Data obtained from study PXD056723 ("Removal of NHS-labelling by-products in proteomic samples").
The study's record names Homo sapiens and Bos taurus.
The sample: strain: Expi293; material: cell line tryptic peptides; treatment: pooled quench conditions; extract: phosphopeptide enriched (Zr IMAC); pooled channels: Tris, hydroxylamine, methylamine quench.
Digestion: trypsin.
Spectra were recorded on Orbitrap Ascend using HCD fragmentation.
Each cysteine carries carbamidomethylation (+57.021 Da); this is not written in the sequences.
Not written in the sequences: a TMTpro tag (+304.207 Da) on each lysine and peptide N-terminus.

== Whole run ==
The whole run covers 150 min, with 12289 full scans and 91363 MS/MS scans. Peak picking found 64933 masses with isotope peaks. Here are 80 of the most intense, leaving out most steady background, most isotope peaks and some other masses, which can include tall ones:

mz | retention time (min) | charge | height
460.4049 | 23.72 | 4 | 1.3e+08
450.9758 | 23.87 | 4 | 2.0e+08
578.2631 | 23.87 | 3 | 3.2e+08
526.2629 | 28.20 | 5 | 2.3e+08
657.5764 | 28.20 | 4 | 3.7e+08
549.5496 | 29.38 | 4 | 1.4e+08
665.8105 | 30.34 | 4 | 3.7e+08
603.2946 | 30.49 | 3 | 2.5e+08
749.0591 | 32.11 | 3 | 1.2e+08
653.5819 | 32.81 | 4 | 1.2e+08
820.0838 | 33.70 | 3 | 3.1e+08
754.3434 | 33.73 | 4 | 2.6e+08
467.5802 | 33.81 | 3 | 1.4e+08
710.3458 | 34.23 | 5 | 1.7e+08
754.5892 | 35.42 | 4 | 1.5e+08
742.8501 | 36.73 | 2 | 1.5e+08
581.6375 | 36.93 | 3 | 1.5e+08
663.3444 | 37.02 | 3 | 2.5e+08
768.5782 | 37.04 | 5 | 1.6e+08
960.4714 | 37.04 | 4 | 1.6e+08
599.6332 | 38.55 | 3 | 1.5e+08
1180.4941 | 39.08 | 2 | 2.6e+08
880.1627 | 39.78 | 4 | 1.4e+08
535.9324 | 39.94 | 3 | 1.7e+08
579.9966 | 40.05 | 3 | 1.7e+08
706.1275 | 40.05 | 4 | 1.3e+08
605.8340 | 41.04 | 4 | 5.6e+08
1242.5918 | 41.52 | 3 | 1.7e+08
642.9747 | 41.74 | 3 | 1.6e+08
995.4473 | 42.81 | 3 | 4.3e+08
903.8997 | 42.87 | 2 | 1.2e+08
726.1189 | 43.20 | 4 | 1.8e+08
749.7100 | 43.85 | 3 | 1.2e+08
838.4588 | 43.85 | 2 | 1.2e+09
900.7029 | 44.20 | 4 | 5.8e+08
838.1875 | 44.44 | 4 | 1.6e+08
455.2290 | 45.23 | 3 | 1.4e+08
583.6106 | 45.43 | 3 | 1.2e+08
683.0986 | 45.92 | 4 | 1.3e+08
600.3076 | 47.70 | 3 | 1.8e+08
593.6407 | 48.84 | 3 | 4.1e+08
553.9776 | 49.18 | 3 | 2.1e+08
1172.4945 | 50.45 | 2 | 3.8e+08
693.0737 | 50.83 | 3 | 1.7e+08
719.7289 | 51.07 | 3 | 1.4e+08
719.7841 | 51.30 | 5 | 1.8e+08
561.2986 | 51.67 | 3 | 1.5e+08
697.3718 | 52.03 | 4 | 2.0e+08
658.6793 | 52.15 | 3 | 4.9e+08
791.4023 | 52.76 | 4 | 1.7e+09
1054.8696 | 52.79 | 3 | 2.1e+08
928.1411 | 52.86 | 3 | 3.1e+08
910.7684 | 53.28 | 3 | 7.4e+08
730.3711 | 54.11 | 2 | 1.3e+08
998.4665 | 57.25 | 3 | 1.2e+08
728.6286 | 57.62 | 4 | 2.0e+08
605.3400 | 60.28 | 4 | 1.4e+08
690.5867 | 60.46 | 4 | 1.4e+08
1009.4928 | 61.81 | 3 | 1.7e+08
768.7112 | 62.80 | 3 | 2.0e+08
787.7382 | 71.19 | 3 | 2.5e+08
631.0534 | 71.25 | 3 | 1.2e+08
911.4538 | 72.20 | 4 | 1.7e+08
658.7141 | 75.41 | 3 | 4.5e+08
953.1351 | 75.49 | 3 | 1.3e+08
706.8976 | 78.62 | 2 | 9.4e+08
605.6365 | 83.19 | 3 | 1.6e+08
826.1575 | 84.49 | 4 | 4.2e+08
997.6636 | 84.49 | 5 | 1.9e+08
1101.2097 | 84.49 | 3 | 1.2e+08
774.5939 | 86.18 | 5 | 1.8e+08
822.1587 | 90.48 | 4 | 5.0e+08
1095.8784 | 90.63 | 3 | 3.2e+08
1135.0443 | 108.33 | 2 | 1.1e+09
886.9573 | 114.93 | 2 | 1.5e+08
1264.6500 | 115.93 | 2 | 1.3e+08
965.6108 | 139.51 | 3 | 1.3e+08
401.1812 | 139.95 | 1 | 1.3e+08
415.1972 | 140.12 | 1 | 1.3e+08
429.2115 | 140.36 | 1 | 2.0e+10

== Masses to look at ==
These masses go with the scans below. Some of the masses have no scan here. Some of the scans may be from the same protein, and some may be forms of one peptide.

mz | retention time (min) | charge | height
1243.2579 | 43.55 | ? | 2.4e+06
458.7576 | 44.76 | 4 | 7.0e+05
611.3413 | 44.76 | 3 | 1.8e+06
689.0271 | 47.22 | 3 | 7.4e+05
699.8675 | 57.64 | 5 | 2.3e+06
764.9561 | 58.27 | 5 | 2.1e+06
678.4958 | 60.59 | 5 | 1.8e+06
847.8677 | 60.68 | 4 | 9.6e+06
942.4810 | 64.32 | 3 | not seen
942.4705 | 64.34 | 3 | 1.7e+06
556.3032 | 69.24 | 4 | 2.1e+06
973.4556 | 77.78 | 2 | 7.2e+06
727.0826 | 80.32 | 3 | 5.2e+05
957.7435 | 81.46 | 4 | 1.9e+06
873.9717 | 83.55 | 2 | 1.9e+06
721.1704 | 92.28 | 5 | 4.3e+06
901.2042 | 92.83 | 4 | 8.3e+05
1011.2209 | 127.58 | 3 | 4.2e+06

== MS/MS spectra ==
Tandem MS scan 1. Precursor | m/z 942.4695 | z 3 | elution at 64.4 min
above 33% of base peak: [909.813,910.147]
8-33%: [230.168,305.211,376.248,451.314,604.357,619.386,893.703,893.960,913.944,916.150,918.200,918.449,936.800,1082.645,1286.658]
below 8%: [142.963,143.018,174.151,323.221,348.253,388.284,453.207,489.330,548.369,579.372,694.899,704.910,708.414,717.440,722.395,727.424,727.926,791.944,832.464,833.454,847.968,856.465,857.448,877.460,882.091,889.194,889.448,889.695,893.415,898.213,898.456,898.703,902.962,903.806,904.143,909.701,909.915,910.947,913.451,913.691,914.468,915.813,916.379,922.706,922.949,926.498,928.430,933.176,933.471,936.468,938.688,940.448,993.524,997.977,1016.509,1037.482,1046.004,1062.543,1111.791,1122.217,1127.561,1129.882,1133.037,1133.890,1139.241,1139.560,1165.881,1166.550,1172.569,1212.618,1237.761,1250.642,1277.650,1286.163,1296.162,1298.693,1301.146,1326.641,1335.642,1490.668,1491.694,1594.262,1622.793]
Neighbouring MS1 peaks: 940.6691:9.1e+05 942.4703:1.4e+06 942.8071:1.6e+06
Annotation: 451.314 [y1 +K] | 579.372 [y2 +Q] | 708.414 [y3 +E] | 1237.761 [y5 +PK] | 619.386 [y5²⁺] | 727.424 [y7²⁺ +SE] | 791.944 [y8²⁺ +E] | 856.465 [y9²⁺ +E] | 376.248 [b1 +A] | 489.330 [b2 +L] | 604.357 [b3 +D] | 717.440 [b4 +I] | 832.464 [b5 +D] | 1062.543 [y13-H3PO4²⁺] | 1016.509 [b7-H3PO4] | 1490.668 [b11-H3PO4] | 348.253 [a1] | 909.813 [precursor-H3PO4³⁺] | 936.468 [precursor-H2O³⁺] | 936.800 [precursor-NH3³⁺] | 305.211 [intact tag] | 727.926 [y7²⁺ iso1] | 910.147 [precursor-H3PO4³⁺ iso1]
Proposed sequence: ALDIDS(ph)DEESEPKEQK 0.99
Source protein: Rho guanine nucleotide exchange factor 26 (ARHGEF26, Q96DR7)

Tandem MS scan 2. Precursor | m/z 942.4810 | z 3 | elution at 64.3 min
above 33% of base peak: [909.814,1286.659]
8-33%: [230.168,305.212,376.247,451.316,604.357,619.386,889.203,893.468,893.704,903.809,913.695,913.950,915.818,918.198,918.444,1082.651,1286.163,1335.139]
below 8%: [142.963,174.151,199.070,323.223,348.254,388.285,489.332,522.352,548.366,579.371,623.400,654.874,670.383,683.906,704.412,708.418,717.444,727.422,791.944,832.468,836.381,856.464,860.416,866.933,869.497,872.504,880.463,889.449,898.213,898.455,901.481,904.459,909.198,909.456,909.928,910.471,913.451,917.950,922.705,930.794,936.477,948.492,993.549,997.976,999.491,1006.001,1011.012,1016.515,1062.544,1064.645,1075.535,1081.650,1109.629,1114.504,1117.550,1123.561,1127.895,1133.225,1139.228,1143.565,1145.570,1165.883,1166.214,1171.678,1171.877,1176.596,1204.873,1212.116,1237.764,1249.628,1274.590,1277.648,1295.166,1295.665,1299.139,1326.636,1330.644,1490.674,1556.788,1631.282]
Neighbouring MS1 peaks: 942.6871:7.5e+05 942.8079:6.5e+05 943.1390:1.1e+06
The same precursor as scan 1 and at about the same time. Shared peaks include scan 1's y1, y2, y3, y5, y5²⁺, y7²⁺, y8²⁺ and y9²⁺.
Annotation: 451.316 [y1 +K] | 579.371 [y2 +Q] | 708.418 [y3 +E] | 1237.764 [y5 +PK] | 619.386 [y5²⁺] | 683.906 [y6²⁺ +E] | 727.422 [y7²⁺ +S] | 791.944 [y8²⁺ +E] | 856.464 [y9²⁺ +E] | 376.247 [b1 +A] | 489.332 [b2 +L] | 604.357 [b3 +D] | 717.444 [b4 +I] | 832.468 [b5 +D] | 948.492 [y11-H3PO4²⁺] | 1006.001 [y12-H3PO4²⁺] | 1062.544 [y13-H3PO4²⁺] | 1176.596 [y15-H3PO4²⁺] | 901.481 [b6-H3PO4] | 1016.515 [b7-H3PO4] | 1274.590 [b9-H3PO4] | 1490.674 [b11-H3PO4] | 348.254 [a1] | 909.814 [precursor-H3PO4³⁺] | 936.477 [precursor-H2O³⁺] | 305.212 [intact tag]
Proposed sequence: ALDIDS(ph)DEESEPKEQK 0.99
Source protein: Rho guanine nucleotide exchange factor 26 (ARHGEF26, Q96DR7)

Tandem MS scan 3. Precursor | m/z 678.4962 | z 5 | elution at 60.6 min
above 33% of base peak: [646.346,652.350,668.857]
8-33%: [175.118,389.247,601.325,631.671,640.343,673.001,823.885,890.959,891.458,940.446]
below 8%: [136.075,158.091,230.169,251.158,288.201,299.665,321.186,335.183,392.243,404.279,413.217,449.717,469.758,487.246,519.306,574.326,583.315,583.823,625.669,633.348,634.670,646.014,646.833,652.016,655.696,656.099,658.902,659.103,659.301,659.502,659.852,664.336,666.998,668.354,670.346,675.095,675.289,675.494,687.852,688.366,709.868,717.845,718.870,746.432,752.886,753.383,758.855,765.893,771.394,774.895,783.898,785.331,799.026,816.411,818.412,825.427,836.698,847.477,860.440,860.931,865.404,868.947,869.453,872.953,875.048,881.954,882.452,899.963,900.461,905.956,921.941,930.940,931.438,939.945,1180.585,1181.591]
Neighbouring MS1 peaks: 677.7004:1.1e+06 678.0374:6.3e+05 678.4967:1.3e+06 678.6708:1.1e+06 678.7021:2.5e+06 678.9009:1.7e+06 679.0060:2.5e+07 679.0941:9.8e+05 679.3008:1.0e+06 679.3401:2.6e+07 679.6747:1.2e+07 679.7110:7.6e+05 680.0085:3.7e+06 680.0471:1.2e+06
Annotation: 175.118 [y1 +R] | 288.201 [y2 +L] | 574.326 [y5 +ATN] | 688.366 [y6 +N] | 825.427 [y7 +H] | 413.217 [y7²⁺] | 469.758 [y8²⁺ +L] | 1181.591 [y11 +GAD] | 836.698 [y22³⁺] | 392.243 [b1 +S] | 158.091 [y1-NH3] | 299.665 [b3-H3PO4²⁺] | 335.183 [b4-H3PO4²⁺] | 449.717 [b6-H3PO4²⁺] | 658.902 [precursor-H3PO4⁵⁺] | 675.095 [precursor-NH3⁵⁺]
Proposed sequence: SHS(ph)ANDSEEFFREDDGGADLHNATNLR 0.75; else S(ph)HSANDSEEFFREDDGGADLHNATNLR 0.10
Source protein: Uncharacterized protein KIAA0930 (KIAA0930, Q6ICG6)

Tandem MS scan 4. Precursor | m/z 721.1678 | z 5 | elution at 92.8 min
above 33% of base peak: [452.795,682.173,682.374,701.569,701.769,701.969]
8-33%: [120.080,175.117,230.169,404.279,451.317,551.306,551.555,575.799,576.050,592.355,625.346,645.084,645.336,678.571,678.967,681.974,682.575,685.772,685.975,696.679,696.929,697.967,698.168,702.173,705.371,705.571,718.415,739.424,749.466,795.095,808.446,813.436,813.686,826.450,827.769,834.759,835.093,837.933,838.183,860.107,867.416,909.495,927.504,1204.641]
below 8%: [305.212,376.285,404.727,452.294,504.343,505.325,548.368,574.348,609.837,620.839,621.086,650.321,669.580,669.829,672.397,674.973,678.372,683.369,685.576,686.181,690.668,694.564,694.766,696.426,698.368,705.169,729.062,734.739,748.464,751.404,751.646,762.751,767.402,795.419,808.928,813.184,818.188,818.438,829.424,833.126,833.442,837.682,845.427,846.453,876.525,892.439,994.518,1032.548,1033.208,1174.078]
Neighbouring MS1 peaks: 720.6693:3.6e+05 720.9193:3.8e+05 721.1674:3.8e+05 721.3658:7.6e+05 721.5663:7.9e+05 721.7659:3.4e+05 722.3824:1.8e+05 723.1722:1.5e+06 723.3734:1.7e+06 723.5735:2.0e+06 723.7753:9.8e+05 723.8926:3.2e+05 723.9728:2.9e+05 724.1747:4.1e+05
Annotation: 175.117 [y1 +R] | 452.795 [y5²⁺] | 609.837 [y7²⁺ +FS(ph)] | 683.369 [y8²⁺ +F] | 767.402 [y10²⁺ +PA] | 892.439 [y19³⁺] | 404.279 [b1 +V] | 505.325 [b2 +T] | 592.355 [b3 +S] | 739.424 [b4 +F] | 826.450 [b5 +S] | 927.504 [b6 +T] | 718.415 [y10-H3PO4²⁺] | 574.348 [b3-H2O] | 808.446 [b5-H2O] | 909.495 [b6-H2O] | 1204.641 [b9-H3PO4] | 376.285 [a1] | 701.569 [precursor-H3PO4⁵⁺] | 120.080 [imm(F)] | 305.212 [intact tag] | 701.769 [precursor-H3PO4⁵⁺ iso1] | 701.969 [precursor-H3PO4⁵⁺ iso2] | 702.173 [precursor-H3PO4⁵⁺ iso3]
Proposed sequence: VTSFSTPPT(ph)PERNNRPAFFS(ph)PSLKR 0.85; else VTSFSTPPT(ph)PERNNRPAFFSPS(ph)LKR 0.05
Source protein: Uncharacterized protein KIAA0930 (KIAA0930, Q6ICG6)

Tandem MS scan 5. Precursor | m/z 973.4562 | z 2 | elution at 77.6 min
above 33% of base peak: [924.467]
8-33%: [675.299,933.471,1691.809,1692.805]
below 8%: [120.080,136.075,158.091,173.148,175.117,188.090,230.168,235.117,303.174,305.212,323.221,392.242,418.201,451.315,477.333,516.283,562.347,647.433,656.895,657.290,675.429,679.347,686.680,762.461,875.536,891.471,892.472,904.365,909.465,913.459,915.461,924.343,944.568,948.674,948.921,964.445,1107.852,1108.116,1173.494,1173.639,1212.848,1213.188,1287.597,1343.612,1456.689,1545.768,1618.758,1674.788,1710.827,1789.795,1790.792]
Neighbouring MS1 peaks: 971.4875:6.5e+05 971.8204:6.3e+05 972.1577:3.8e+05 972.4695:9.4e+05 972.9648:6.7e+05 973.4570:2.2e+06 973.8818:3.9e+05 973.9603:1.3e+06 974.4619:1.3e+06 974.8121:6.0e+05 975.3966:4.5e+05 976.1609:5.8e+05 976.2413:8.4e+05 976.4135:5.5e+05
Annotation: 175.117 [y1 +R] | 303.174 [y3 +AG] | 418.201 [y4 +D] | 675.299 [y6 +QE] | 904.365 [y9 +GGD] | 392.242 [b1 +S] | 562.347 [b3 +LG] | 675.429 [b4 +L] | 762.461 [b5 +S] | 875.536 [b6 +L] | 158.091 [y1-NH3] | 657.290 [y6-H2O] | 1173.494 [y12-H3PO4] | 1343.612 [y14-H3PO4] | 1456.689 [y15-H3PO4] | 944.568 [b7-H3PO4] | 1173.639 [b10-H3PO4] | 1545.768 [b13-H3PO4] | 477.333 [a2] | 647.433 [a4] | 924.467 [precursor-H3PO4²⁺] | 964.445 [precursor-H2O²⁺] | 305.212 [intact tag]
Proposed sequence: SLGLSLS(ph)GGDQEDAGR 0.99
Source protein: N-acetyl-D-glucosamine kinase (NAGK, Q9UJ70)

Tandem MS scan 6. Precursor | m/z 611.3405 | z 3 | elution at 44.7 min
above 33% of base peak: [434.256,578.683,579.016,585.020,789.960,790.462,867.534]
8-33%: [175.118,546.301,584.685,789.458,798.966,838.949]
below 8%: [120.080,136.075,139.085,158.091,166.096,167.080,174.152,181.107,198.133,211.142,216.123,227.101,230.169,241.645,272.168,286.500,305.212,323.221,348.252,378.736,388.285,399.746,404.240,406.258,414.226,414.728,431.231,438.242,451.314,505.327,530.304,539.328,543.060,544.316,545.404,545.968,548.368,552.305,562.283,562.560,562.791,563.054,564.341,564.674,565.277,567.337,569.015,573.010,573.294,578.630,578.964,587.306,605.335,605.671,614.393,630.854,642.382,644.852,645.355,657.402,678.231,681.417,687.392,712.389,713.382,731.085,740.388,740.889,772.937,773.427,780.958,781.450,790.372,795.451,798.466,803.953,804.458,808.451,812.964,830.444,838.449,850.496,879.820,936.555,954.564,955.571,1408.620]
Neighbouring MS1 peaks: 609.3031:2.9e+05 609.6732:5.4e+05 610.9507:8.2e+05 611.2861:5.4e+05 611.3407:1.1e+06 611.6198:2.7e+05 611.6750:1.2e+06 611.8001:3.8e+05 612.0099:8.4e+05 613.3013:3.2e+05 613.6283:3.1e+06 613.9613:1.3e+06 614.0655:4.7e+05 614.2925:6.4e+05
Annotation: 175.118 [y1 +R] | 431.231 [y4 +GAQ] | 544.316 [y5 +L] | 657.402 [y6 +L] | 867.534 [y8 +PL] | 406.258 [b1 +T] | 505.327 [b2 +V] | 642.382 [b3 +H] | 399.746 [b4²⁺ +R] | 644.852 [b8²⁺] | 158.091 [y1-NH3] | 936.555 [y9-H3PO4] | 587.306 [y10-NH3²⁺] | 781.450 [b4-NH3] | 434.256 [b5-H3PO4²⁺] | 539.328 [b7-H3PO4²⁺] | 614.393 [a3] | 578.683 [precursor-H3PO4³⁺] | 605.335 [precursor-H2O³⁺] | 605.671 [precursor-NH3³⁺] | 305.212 [intact tag]
Proposed sequence: TVHRS(ph)PLLLGAQR 0.99
Source protein: Rho guanine nucleotide exchange factor 26 (ARHGEF26, Q96DR7)

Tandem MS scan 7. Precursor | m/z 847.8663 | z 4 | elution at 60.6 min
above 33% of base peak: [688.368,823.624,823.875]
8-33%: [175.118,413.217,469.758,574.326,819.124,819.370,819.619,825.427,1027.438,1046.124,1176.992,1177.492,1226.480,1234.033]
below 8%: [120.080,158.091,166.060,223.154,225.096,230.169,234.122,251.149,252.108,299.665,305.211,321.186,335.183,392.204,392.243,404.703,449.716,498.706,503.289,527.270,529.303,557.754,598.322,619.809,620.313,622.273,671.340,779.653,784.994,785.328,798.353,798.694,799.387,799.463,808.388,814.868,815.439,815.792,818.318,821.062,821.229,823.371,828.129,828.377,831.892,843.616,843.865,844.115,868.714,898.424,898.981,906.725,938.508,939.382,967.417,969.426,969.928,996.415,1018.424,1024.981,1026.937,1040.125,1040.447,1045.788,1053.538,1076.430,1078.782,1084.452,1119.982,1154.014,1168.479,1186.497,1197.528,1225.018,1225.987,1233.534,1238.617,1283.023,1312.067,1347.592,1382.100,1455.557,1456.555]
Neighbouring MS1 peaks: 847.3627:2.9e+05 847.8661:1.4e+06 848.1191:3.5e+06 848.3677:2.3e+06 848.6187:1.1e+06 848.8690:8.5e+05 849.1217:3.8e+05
Annotation: 175.118 [y1 +R] | 503.289 [y4 +TNL] | 574.326 [y5 +A] | 688.368 [y6 +N] | 825.427 [y7 +H] | 413.217 [y7²⁺] | 938.508 [y8 +L] | 469.758 [y8²⁺] | 1053.538 [y9 +D] | 527.270 [y9²⁺] | 1238.617 [y12 +GGA] | 619.809 [y12²⁺] | 798.353 [y21³⁺] | 392.243 [b1 +S] | 529.303 [b2 +H] | 996.415 [b6] | 498.706 [b6²⁺] | 1018.424 [b14²⁺] | 1168.479 [b18²⁺] | 1225.987 [b19²⁺ +D] | 158.091 [y1-NH3] | 671.340 [y6-NH3] | 808.388 [y7-NH3] | 404.703 [y7-NH3²⁺] | 598.322 [b3-H3PO4] | 299.665 [b3-H3PO4²⁺] | 335.183 [b4-H3PO4²⁺] | 392.204 [b5-H3PO4²⁺] | 898.424 [b6-H3PO4] | 449.716 [b6-H3PO4²⁺] | 557.754 [b8-H3PO4²⁺] | 622.273 [b9-H3PO4²⁺] | 969.426 [b14-H3PO4²⁺] | 1026.937 [b15-H3PO4²⁺] | 1176.992 [b19-H3PO4²⁺] | 1233.534 [b20-H3PO4²⁺] | 823.371 [precursor-H3PO4⁴⁺] | 843.616 [precursor-NH3⁴⁺] | 120.080 [imm(F)] | 305.211 [intact tag] | 620.313 [y12²⁺ iso1] | 798.694 [y21³⁺ iso1] | 843.865 [precursor-NH3⁴⁺ iso1] | 844.115 [precursor-NH3⁴⁺ iso2] | 969.928 [b14-H3PO4²⁺ iso1] | 1027.438 [b15-H3PO4²⁺ iso1] | 1177.492 [b19-H3PO4²⁺ iso1] | 1226.480 [b19²⁺ iso1]
Proposed sequence: SHS(ph)ANDSEEFFREDDGGADLHNATNLR 0.98
Source protein: Uncharacterized protein KIAA0930 (KIAA0930, Q6ICG6)

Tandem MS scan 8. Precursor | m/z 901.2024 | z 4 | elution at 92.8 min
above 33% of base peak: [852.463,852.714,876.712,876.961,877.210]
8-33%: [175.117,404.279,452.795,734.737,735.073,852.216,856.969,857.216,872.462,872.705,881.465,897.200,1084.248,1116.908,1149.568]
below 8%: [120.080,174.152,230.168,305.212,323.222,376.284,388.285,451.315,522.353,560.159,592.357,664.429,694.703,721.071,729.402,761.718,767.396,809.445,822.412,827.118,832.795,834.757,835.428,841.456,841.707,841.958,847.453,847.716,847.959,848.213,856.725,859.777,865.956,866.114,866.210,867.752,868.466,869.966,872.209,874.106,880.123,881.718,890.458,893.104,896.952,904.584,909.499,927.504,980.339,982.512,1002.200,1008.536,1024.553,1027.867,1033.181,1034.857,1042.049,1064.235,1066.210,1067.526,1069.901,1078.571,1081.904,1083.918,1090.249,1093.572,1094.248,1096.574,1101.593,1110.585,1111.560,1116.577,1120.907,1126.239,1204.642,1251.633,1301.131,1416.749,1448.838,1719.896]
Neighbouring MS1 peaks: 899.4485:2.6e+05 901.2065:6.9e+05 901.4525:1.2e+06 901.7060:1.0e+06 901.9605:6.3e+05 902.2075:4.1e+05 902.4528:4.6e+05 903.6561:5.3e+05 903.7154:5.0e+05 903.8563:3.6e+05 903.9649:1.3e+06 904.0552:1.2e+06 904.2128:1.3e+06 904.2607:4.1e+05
The same neutral mass as scan 4, at another charge and at about the same time. Recurring here: scan 4's b1, b3, b6, y1 and y5²⁺.
Annotation: 175.117 [y1 +R] | 904.584 [y5] | 452.795 [y5²⁺] | 404.279 [b1 +V] | 592.357 [b3 +TS] | 927.504 [b6 +FST] | 1024.553 [b7 +P] | 909.499 [b6-H2O] | 1204.642 [b9-H3PO4] | 376.284 [a1] | 876.712 [precursor-H3PO4⁴⁺] | 896.952 [precursor-NH3⁴⁺] | 120.080 [imm(F)] | 305.212 [intact tag] | 876.961 [precursor-H3PO4⁴⁺ iso1] | 877.210 [precursor-H3PO4⁴⁺ iso2] | 897.200 [precursor-NH3⁴⁺ iso1]
Proposed sequence: VTSFSTPPT(ph)PERNNRPAFFS(ph)PSLKR 0.85
Source protein: Uncharacterized protein KIAA0930 (KIAA0930, Q6ICG6)

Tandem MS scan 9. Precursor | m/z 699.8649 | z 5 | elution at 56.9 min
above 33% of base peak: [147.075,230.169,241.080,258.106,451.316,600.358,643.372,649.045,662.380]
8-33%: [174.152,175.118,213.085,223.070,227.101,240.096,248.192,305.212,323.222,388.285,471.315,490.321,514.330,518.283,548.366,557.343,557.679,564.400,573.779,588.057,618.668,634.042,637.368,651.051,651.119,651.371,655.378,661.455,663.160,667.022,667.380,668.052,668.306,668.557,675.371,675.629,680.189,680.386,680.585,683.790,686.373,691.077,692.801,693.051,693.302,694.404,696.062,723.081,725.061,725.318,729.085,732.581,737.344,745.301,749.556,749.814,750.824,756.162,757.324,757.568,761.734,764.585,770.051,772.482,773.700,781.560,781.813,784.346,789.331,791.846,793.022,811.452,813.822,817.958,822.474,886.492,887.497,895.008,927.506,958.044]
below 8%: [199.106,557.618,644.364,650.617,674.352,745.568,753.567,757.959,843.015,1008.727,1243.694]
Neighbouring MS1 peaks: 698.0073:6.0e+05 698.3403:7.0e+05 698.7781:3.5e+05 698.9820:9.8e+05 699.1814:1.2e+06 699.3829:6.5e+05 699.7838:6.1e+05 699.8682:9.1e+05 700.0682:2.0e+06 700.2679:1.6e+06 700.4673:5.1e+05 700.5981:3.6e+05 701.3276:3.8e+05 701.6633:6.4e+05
Annotation: nothing assigned
Proposed sequence: no reliable match

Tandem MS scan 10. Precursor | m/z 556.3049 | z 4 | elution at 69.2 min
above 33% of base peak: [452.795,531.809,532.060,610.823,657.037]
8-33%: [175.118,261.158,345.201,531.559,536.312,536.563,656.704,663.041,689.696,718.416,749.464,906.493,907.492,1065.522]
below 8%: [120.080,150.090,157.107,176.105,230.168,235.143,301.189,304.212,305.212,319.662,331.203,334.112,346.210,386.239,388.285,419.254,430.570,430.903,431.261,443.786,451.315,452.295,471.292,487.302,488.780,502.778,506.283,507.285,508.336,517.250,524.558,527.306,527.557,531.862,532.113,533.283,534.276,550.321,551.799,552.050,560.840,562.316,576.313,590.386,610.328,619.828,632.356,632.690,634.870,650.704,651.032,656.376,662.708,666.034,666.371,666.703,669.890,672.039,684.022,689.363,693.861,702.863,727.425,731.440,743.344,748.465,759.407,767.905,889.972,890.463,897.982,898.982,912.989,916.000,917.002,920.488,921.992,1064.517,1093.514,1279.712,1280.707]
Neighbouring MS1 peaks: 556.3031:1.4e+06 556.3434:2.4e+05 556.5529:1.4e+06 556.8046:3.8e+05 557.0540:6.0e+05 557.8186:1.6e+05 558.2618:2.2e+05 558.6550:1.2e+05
Annotation: 175.118 [y1 +R] | 304.212 [y2²⁺ +K] | 452.795 [y5²⁺ +PSL] | 419.254 [b1 +N] | 345.201 [b3²⁺ +NR] | 502.778 [b6²⁺ +PAF] | 576.313 [b7²⁺ +F] | 157.107 [y1-H2O] | 590.386 [y2-NH3] | 443.786 [y5-H2O²⁺] | 487.302 [y6-H3PO4²⁺] | 560.840 [y7-H3PO4²⁺] | 669.890 [y9-H3PO4²⁺] | 718.416 [y10-H3PO4²⁺] | 610.823 [b8-H3PO4²⁺] | 702.863 [b10-H3PO4²⁺] | 743.344 [b10-NH3²⁺] | 759.407 [b11-H3PO4²⁺] | 531.809 [precursor-H3PO4⁴⁺] | 551.799 [precursor-H2O⁴⁺] | 552.050 [precursor-NH3⁴⁺] | 120.080 [imm(F)] | 305.212 [intact tag] | 532.060 [precursor-H3PO4⁴⁺ iso1]
Proposed sequence: NNRPAFFS(ph)PSLKR 0.98
Source protein: Uncharacterized protein KIAA0930 (KIAA0930, Q6ICG6)

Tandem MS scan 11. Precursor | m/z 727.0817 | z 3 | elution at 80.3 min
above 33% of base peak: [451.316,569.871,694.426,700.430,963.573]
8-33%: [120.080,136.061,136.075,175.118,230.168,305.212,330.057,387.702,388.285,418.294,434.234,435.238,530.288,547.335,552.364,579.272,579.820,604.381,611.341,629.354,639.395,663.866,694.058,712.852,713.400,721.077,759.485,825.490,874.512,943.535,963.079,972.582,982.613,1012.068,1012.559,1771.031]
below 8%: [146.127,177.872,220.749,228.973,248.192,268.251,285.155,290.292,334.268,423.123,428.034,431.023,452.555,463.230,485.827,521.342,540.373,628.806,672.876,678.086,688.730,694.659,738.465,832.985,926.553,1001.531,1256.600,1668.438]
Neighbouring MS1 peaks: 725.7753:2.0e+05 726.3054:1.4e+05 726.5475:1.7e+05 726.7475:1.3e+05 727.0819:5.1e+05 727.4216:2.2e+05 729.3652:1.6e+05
Annotation: 451.316 [y1 +K] | 485.827 [y3²⁺ +SK] | 521.342 [y4²⁺ +A] | 569.871 [y5²⁺ +P] | 418.294 [b1 +I] | 547.335 [b2 +E] | 759.485 [b4 +VL] | 874.512 [b5 +D] | 604.381 [y6-H3PO4²⁺] | 943.535 [b6-H3PO4] | 694.426 [precursor-H3PO4³⁺] | 721.077 [precursor-H2O³⁺] | 423.123 [internal S(ph)PAS] | 305.212 [intact tag]
Proposed sequence: IEVLDS(ph)PASKK 0.99
Source protein: NOP protein chaperone 1 (NOPCHAP1, Q8N5I9)

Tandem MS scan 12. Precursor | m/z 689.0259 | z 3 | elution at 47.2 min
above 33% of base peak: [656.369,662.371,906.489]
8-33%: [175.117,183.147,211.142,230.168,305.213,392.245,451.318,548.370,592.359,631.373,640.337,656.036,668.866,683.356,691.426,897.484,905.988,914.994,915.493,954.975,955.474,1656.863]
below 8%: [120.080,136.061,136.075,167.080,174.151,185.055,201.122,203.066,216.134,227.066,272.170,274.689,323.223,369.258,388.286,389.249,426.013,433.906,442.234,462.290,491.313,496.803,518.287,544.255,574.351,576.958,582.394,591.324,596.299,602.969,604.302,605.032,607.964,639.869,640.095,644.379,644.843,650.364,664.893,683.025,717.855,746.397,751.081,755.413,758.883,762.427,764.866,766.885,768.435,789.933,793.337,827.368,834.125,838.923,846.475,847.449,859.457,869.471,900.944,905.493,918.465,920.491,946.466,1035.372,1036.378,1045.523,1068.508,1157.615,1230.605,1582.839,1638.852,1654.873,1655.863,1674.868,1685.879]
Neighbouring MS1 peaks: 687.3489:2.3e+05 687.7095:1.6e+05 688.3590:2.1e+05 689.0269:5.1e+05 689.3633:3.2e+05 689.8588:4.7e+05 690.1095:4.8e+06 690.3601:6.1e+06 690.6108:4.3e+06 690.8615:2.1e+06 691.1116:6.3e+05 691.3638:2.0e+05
Annotation: 175.117 [y1 +R] | 389.249 [y3 +IT] | 518.287 [y4 +E] | 631.373 [y5 +I] | 746.397 [y6 +D] | 847.449 [y7 +T] | 369.258 [b1²⁺ +K] | 462.290 [b3²⁺ +GE] | 717.855 [b7²⁺] | 838.923 [b9²⁺ +IE] | 496.803 [b4-H3PO4²⁺] | 668.866 [b7-H3PO4²⁺] | 789.933 [b9-H3PO4²⁺] | 846.475 [b10-H3PO4²⁺] | 656.369 [precursor-H3PO4³⁺] | 683.025 [precursor-H2O³⁺] | 683.356 [precursor-NH3³⁺] | 305.213 [intact tag]
Proposed sequence: KGES(ph)QTDIEITR 0.99
Source protein: T-complex protein 1 subunit gamma (CCT3, P49368)

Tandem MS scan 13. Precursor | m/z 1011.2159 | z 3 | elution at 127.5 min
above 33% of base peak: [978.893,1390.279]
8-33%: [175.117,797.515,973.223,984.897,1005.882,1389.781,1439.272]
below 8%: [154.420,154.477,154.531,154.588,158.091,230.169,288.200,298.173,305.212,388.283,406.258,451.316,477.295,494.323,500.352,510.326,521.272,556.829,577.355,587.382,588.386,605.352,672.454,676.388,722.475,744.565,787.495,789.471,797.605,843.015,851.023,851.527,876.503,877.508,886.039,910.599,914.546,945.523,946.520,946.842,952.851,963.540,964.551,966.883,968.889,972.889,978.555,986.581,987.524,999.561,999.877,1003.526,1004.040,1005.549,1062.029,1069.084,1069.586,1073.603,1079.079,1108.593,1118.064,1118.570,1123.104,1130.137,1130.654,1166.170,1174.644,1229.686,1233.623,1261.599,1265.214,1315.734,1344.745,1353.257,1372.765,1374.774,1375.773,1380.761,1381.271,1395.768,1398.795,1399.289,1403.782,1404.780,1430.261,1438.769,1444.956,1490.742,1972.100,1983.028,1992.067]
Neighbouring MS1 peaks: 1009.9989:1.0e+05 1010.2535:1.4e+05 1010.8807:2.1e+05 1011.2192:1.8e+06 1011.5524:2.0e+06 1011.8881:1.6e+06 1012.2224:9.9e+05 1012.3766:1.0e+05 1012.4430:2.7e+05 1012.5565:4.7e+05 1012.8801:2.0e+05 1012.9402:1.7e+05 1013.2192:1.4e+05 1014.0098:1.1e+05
Annotation: 175.117 [y1 +R] | 288.200 [y2 +L] | 500.352 [y4 +LV] | 587.382 [y5 +S] | 797.515 [y7 +PI] | 910.599 [y8 +I] | 722.475 [y10²⁺ +TK] | 851.023 [y12²⁺ +QE] | 406.258 [b1 +T] | 477.295 [b2 +A] | 605.352 [b3 +Q] | 676.388 [b4 +A] | 789.471 [b5 +L] | 876.503 [b6 +S] | 963.540 [b7 +S] | 1118.064 [b16²⁺] | 158.091 [y1-NH3] | 914.546 [y14-NH3²⁺] | 945.523 [b7-H2O] | 1003.526 [b8-NH3] | 1233.623 [b11-H3PO4] | 1069.084 [b16-H3PO4²⁺] | 577.355 [a3] | 978.555 [precursor-H3PO4³⁺] | 1005.549 [precursor-NH3³⁺] | 298.173 [internal PIS] | 510.326 [internal PISLV] | 305.212 [intact tag] | 851.527 [y12²⁺ iso1] | 1005.882 [precursor-NH3³⁺ iso1]
Proposed sequence: TAQALSSGS(ph)GSQETKIPISLVLR 0.50; else TAQALSSGSGS(ph)QETKIPISLVLR 0.45; else TAQALSS(ph)GSGSQETKIPISLVLR 0.05
Source protein: Serine/threonine-protein kinase OSR1 (OXSR1, O95747)

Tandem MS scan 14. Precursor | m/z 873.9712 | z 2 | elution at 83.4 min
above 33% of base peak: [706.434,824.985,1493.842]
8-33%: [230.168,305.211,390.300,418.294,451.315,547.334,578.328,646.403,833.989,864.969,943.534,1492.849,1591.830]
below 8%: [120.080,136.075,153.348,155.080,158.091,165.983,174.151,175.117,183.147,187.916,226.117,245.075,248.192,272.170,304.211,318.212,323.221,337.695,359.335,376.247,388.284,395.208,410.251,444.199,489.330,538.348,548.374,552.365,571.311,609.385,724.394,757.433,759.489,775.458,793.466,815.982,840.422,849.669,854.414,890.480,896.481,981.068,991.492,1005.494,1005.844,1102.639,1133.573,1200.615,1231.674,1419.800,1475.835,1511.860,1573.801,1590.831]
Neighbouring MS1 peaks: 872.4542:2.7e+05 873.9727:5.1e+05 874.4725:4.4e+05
Against scan 11, this peptide measures about 432.30 Da lighter. The peaks in common include that scan's b1, b2, b4 and y1.
Annotation: 451.315 [y1 +K] | 538.348 [y2 +S] | 609.385 [y3 +A] | 706.434 [y4 +P] | 1200.615 [y8] | 418.294 [b1 +I] | 547.334 [b2 +E] | 646.403 [b3 +V] | 759.489 [b4 +L] | 775.458 [y5-H3PO4] | 890.480 [y6-H3PO4] | 1102.639 [y8-H3PO4] | 1231.674 [y9-H3PO4] | 943.534 [b6-H3PO4] | 390.300 [a1] | 824.985 [precursor-H3PO4²⁺] | 864.969 [precursor-H2O²⁺] | 305.211 [intact tag]
Proposed sequence: IEVLDS(ph)PASK 0.99
Source protein: NOP protein chaperone 1 (NOPCHAP1, Q8N5I9)

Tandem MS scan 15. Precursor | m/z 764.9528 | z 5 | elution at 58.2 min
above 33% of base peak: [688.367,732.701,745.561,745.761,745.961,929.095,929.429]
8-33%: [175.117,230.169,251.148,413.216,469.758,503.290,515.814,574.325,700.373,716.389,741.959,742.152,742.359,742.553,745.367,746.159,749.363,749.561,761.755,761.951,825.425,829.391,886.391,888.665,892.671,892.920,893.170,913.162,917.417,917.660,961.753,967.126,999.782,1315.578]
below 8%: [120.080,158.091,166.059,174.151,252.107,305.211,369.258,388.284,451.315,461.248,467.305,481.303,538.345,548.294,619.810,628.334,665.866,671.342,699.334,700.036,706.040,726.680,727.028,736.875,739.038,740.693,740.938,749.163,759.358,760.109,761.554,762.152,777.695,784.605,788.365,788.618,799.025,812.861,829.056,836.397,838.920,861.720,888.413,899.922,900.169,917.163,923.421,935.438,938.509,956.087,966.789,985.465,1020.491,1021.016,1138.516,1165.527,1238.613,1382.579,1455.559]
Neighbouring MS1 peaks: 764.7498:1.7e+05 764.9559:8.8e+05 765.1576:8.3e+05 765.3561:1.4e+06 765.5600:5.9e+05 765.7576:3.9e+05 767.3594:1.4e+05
Compared with scan 7, this peptide measures about 432.29 Da heavier. Recurring here: that scan's y5, y6, y7, y7²⁺, y8, y8²⁺, y12 and y12²⁺.
Annotation: 175.117 [y1 +R] | 503.290 [y4 +TNL] | 574.325 [y5 +A] | 688.367 [y6 +N] | 825.425 [y7 +H] | 413.216 [y7²⁺] | 938.509 [y8 +L] | 469.758 [y8²⁺] | 1238.613 [y12] | 619.810 [y12²⁺] | 369.258 [b1²⁺ +K] | 481.303 [b3²⁺ +SH] | 861.720 [b16³⁺] | 961.753 [b20³⁺] | 158.091 [y1-NH3] | 671.342 [y6-NH3] | 461.248 [y8-NH3²⁺] | 515.814 [b4-H3PO4²⁺] | 665.866 [b7-H3PO4²⁺] | 749.363 [b8-H2O²⁺] | 745.367 [precursor-H3PO4⁵⁺] | 761.554 [precursor-NH3⁵⁺] | 120.080 [imm(F)] | 305.211 [intact tag] | 761.755 [precursor-NH3⁵⁺ iso1] | 761.951 [precursor-NH3⁵⁺ iso2] | 762.152 [precursor-NH3⁵⁺ iso3]
Proposed sequence: KSHS(ph)ANDSEEFFREDDGGADLHNATNLR 0.70; else KS(ph)HSANDSEEFFREDDGGADLHNATNLR 0.15
Source protein: Uncharacterized protein KIAA0930 (KIAA0930, Q6ICG6)

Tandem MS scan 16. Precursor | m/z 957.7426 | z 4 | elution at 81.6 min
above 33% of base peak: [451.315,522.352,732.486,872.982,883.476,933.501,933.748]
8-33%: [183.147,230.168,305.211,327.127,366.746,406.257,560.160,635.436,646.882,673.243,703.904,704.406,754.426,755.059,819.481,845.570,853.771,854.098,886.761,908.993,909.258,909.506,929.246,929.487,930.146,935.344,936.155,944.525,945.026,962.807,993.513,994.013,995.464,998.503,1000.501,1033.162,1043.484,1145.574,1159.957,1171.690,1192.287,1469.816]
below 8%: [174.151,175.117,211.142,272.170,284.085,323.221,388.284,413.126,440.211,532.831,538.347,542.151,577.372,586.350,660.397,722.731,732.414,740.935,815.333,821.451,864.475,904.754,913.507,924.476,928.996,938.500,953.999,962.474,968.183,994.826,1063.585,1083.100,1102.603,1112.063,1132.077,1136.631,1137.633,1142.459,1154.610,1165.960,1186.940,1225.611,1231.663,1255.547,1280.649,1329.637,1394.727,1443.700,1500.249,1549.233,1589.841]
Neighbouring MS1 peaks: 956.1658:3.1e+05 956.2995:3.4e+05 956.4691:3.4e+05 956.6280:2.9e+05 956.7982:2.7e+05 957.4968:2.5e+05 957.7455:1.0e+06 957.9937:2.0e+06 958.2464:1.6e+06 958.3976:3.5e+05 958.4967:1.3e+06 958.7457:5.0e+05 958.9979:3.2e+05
Annotation: 451.315 [y1 +K] | 522.352 [y2 +A] | 635.436 [y3 +I] | 732.486 [y4 +P] | 366.746 [y4²⁺] | 845.570 [y5 +I] | 1171.690 [y8 +PND] | 586.350 [y8²⁺] | 993.513 [y15²⁺] | 406.257 [b1 +T] | 532.831 [b4²⁺ +PEK] | 646.882 [b6²⁺ +LD] | 703.904 [b7²⁺ +N] | 754.426 [b8²⁺ +T] | 944.525 [y15-H3PO4²⁺] | 1112.063 [y18-H3PO4²⁺] | 872.982 [b11-H3PO4²⁺] | 327.127 [internal PND] | 440.211 [internal PNDI] | 305.211 [intact tag] | 704.406 [b7²⁺ iso1] | 945.026 [y15-H3PO4²⁺ iso1] | 994.013 [y15²⁺ iso1]
Proposed sequence: TPEKLDNTPAS(ph)PPRS(ph)PAEPNDIPIAK 0.90
Source protein: Transforming acidic coiled-coil-containing protein 2 (TACC2, O95359)

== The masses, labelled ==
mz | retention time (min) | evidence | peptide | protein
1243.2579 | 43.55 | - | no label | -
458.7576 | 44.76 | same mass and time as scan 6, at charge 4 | TVHRS(ph)PLLLGAQR | ARHGEF26
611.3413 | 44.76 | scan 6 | TVHRS(ph)PLLLGAQR | ARHGEF26
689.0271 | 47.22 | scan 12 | KGES(ph)QTDIEITR | CCT3
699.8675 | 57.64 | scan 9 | no label | -
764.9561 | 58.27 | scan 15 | KSHS(ph)ANDSEEFFREDDGGADLHNATNLR (site uncertain) | KIAA0930
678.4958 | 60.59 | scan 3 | SHS(ph)ANDSEEFFREDDGGADLHNATNLR (site uncertain) | KIAA0930
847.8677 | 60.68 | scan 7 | SHS(ph)ANDSEEFFREDDGGADLHNATNLR | KIAA0930
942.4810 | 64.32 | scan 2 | ALDIDS(ph)DEESEPKEQK | ARHGEF26
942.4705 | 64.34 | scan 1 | ALDIDS(ph)DEESEPKEQK | ARHGEF26
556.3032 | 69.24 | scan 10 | NNRPAFFS(ph)PSLKR | KIAA0930
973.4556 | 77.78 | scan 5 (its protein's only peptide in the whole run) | SLGLSLS(ph)GGDQEDAGR | NAGK (rests on one peptide)
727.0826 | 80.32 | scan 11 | IEVLDS(ph)PASKK | NOPCHAP1
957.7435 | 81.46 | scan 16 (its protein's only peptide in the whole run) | TPEKLDNTPAS(ph)PPRS(ph)PAEPNDIPIAK | TACC2 (rests on one peptide)
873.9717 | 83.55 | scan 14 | IEVLDS(ph)PASK | NOPCHAP1
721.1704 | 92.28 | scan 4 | VTSFSTPPT(ph)PERNNRPAFFS(ph)PSLKR (site uncertain) | KIAA0930
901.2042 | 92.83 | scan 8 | VTSFSTPPT(ph)PERNNRPAFFS(ph)PSLKR | KIAA0930
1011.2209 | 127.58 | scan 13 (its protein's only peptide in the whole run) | TAQALSSGS(ph)GSQETKIPISLVLR (site uncertain) | OXSR1 (rests on one peptide)

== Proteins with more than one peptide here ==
- Scans 1, 2 and 6: 2 peptides of Rho guanine nucleotide exchange factor 26 (ARHGEF26, Q96DR7). These scans cover residues 76-88 and 387-402 of its 871 residues.
- Scans 3, 4, 7, 8, 10 and 15: 4 peptides of Uncharacterized protein KIAA0930 (KIAA0930, Q6ICG6). These scans cover residues 285-309 and 321-348 of its 404 residues.
- Scans 11 and 14: 2 peptides of NOP protein chaperone 1 (NOPCHAP1, Q8N5I9). These scans cover residues 173-183 of its 185 residues.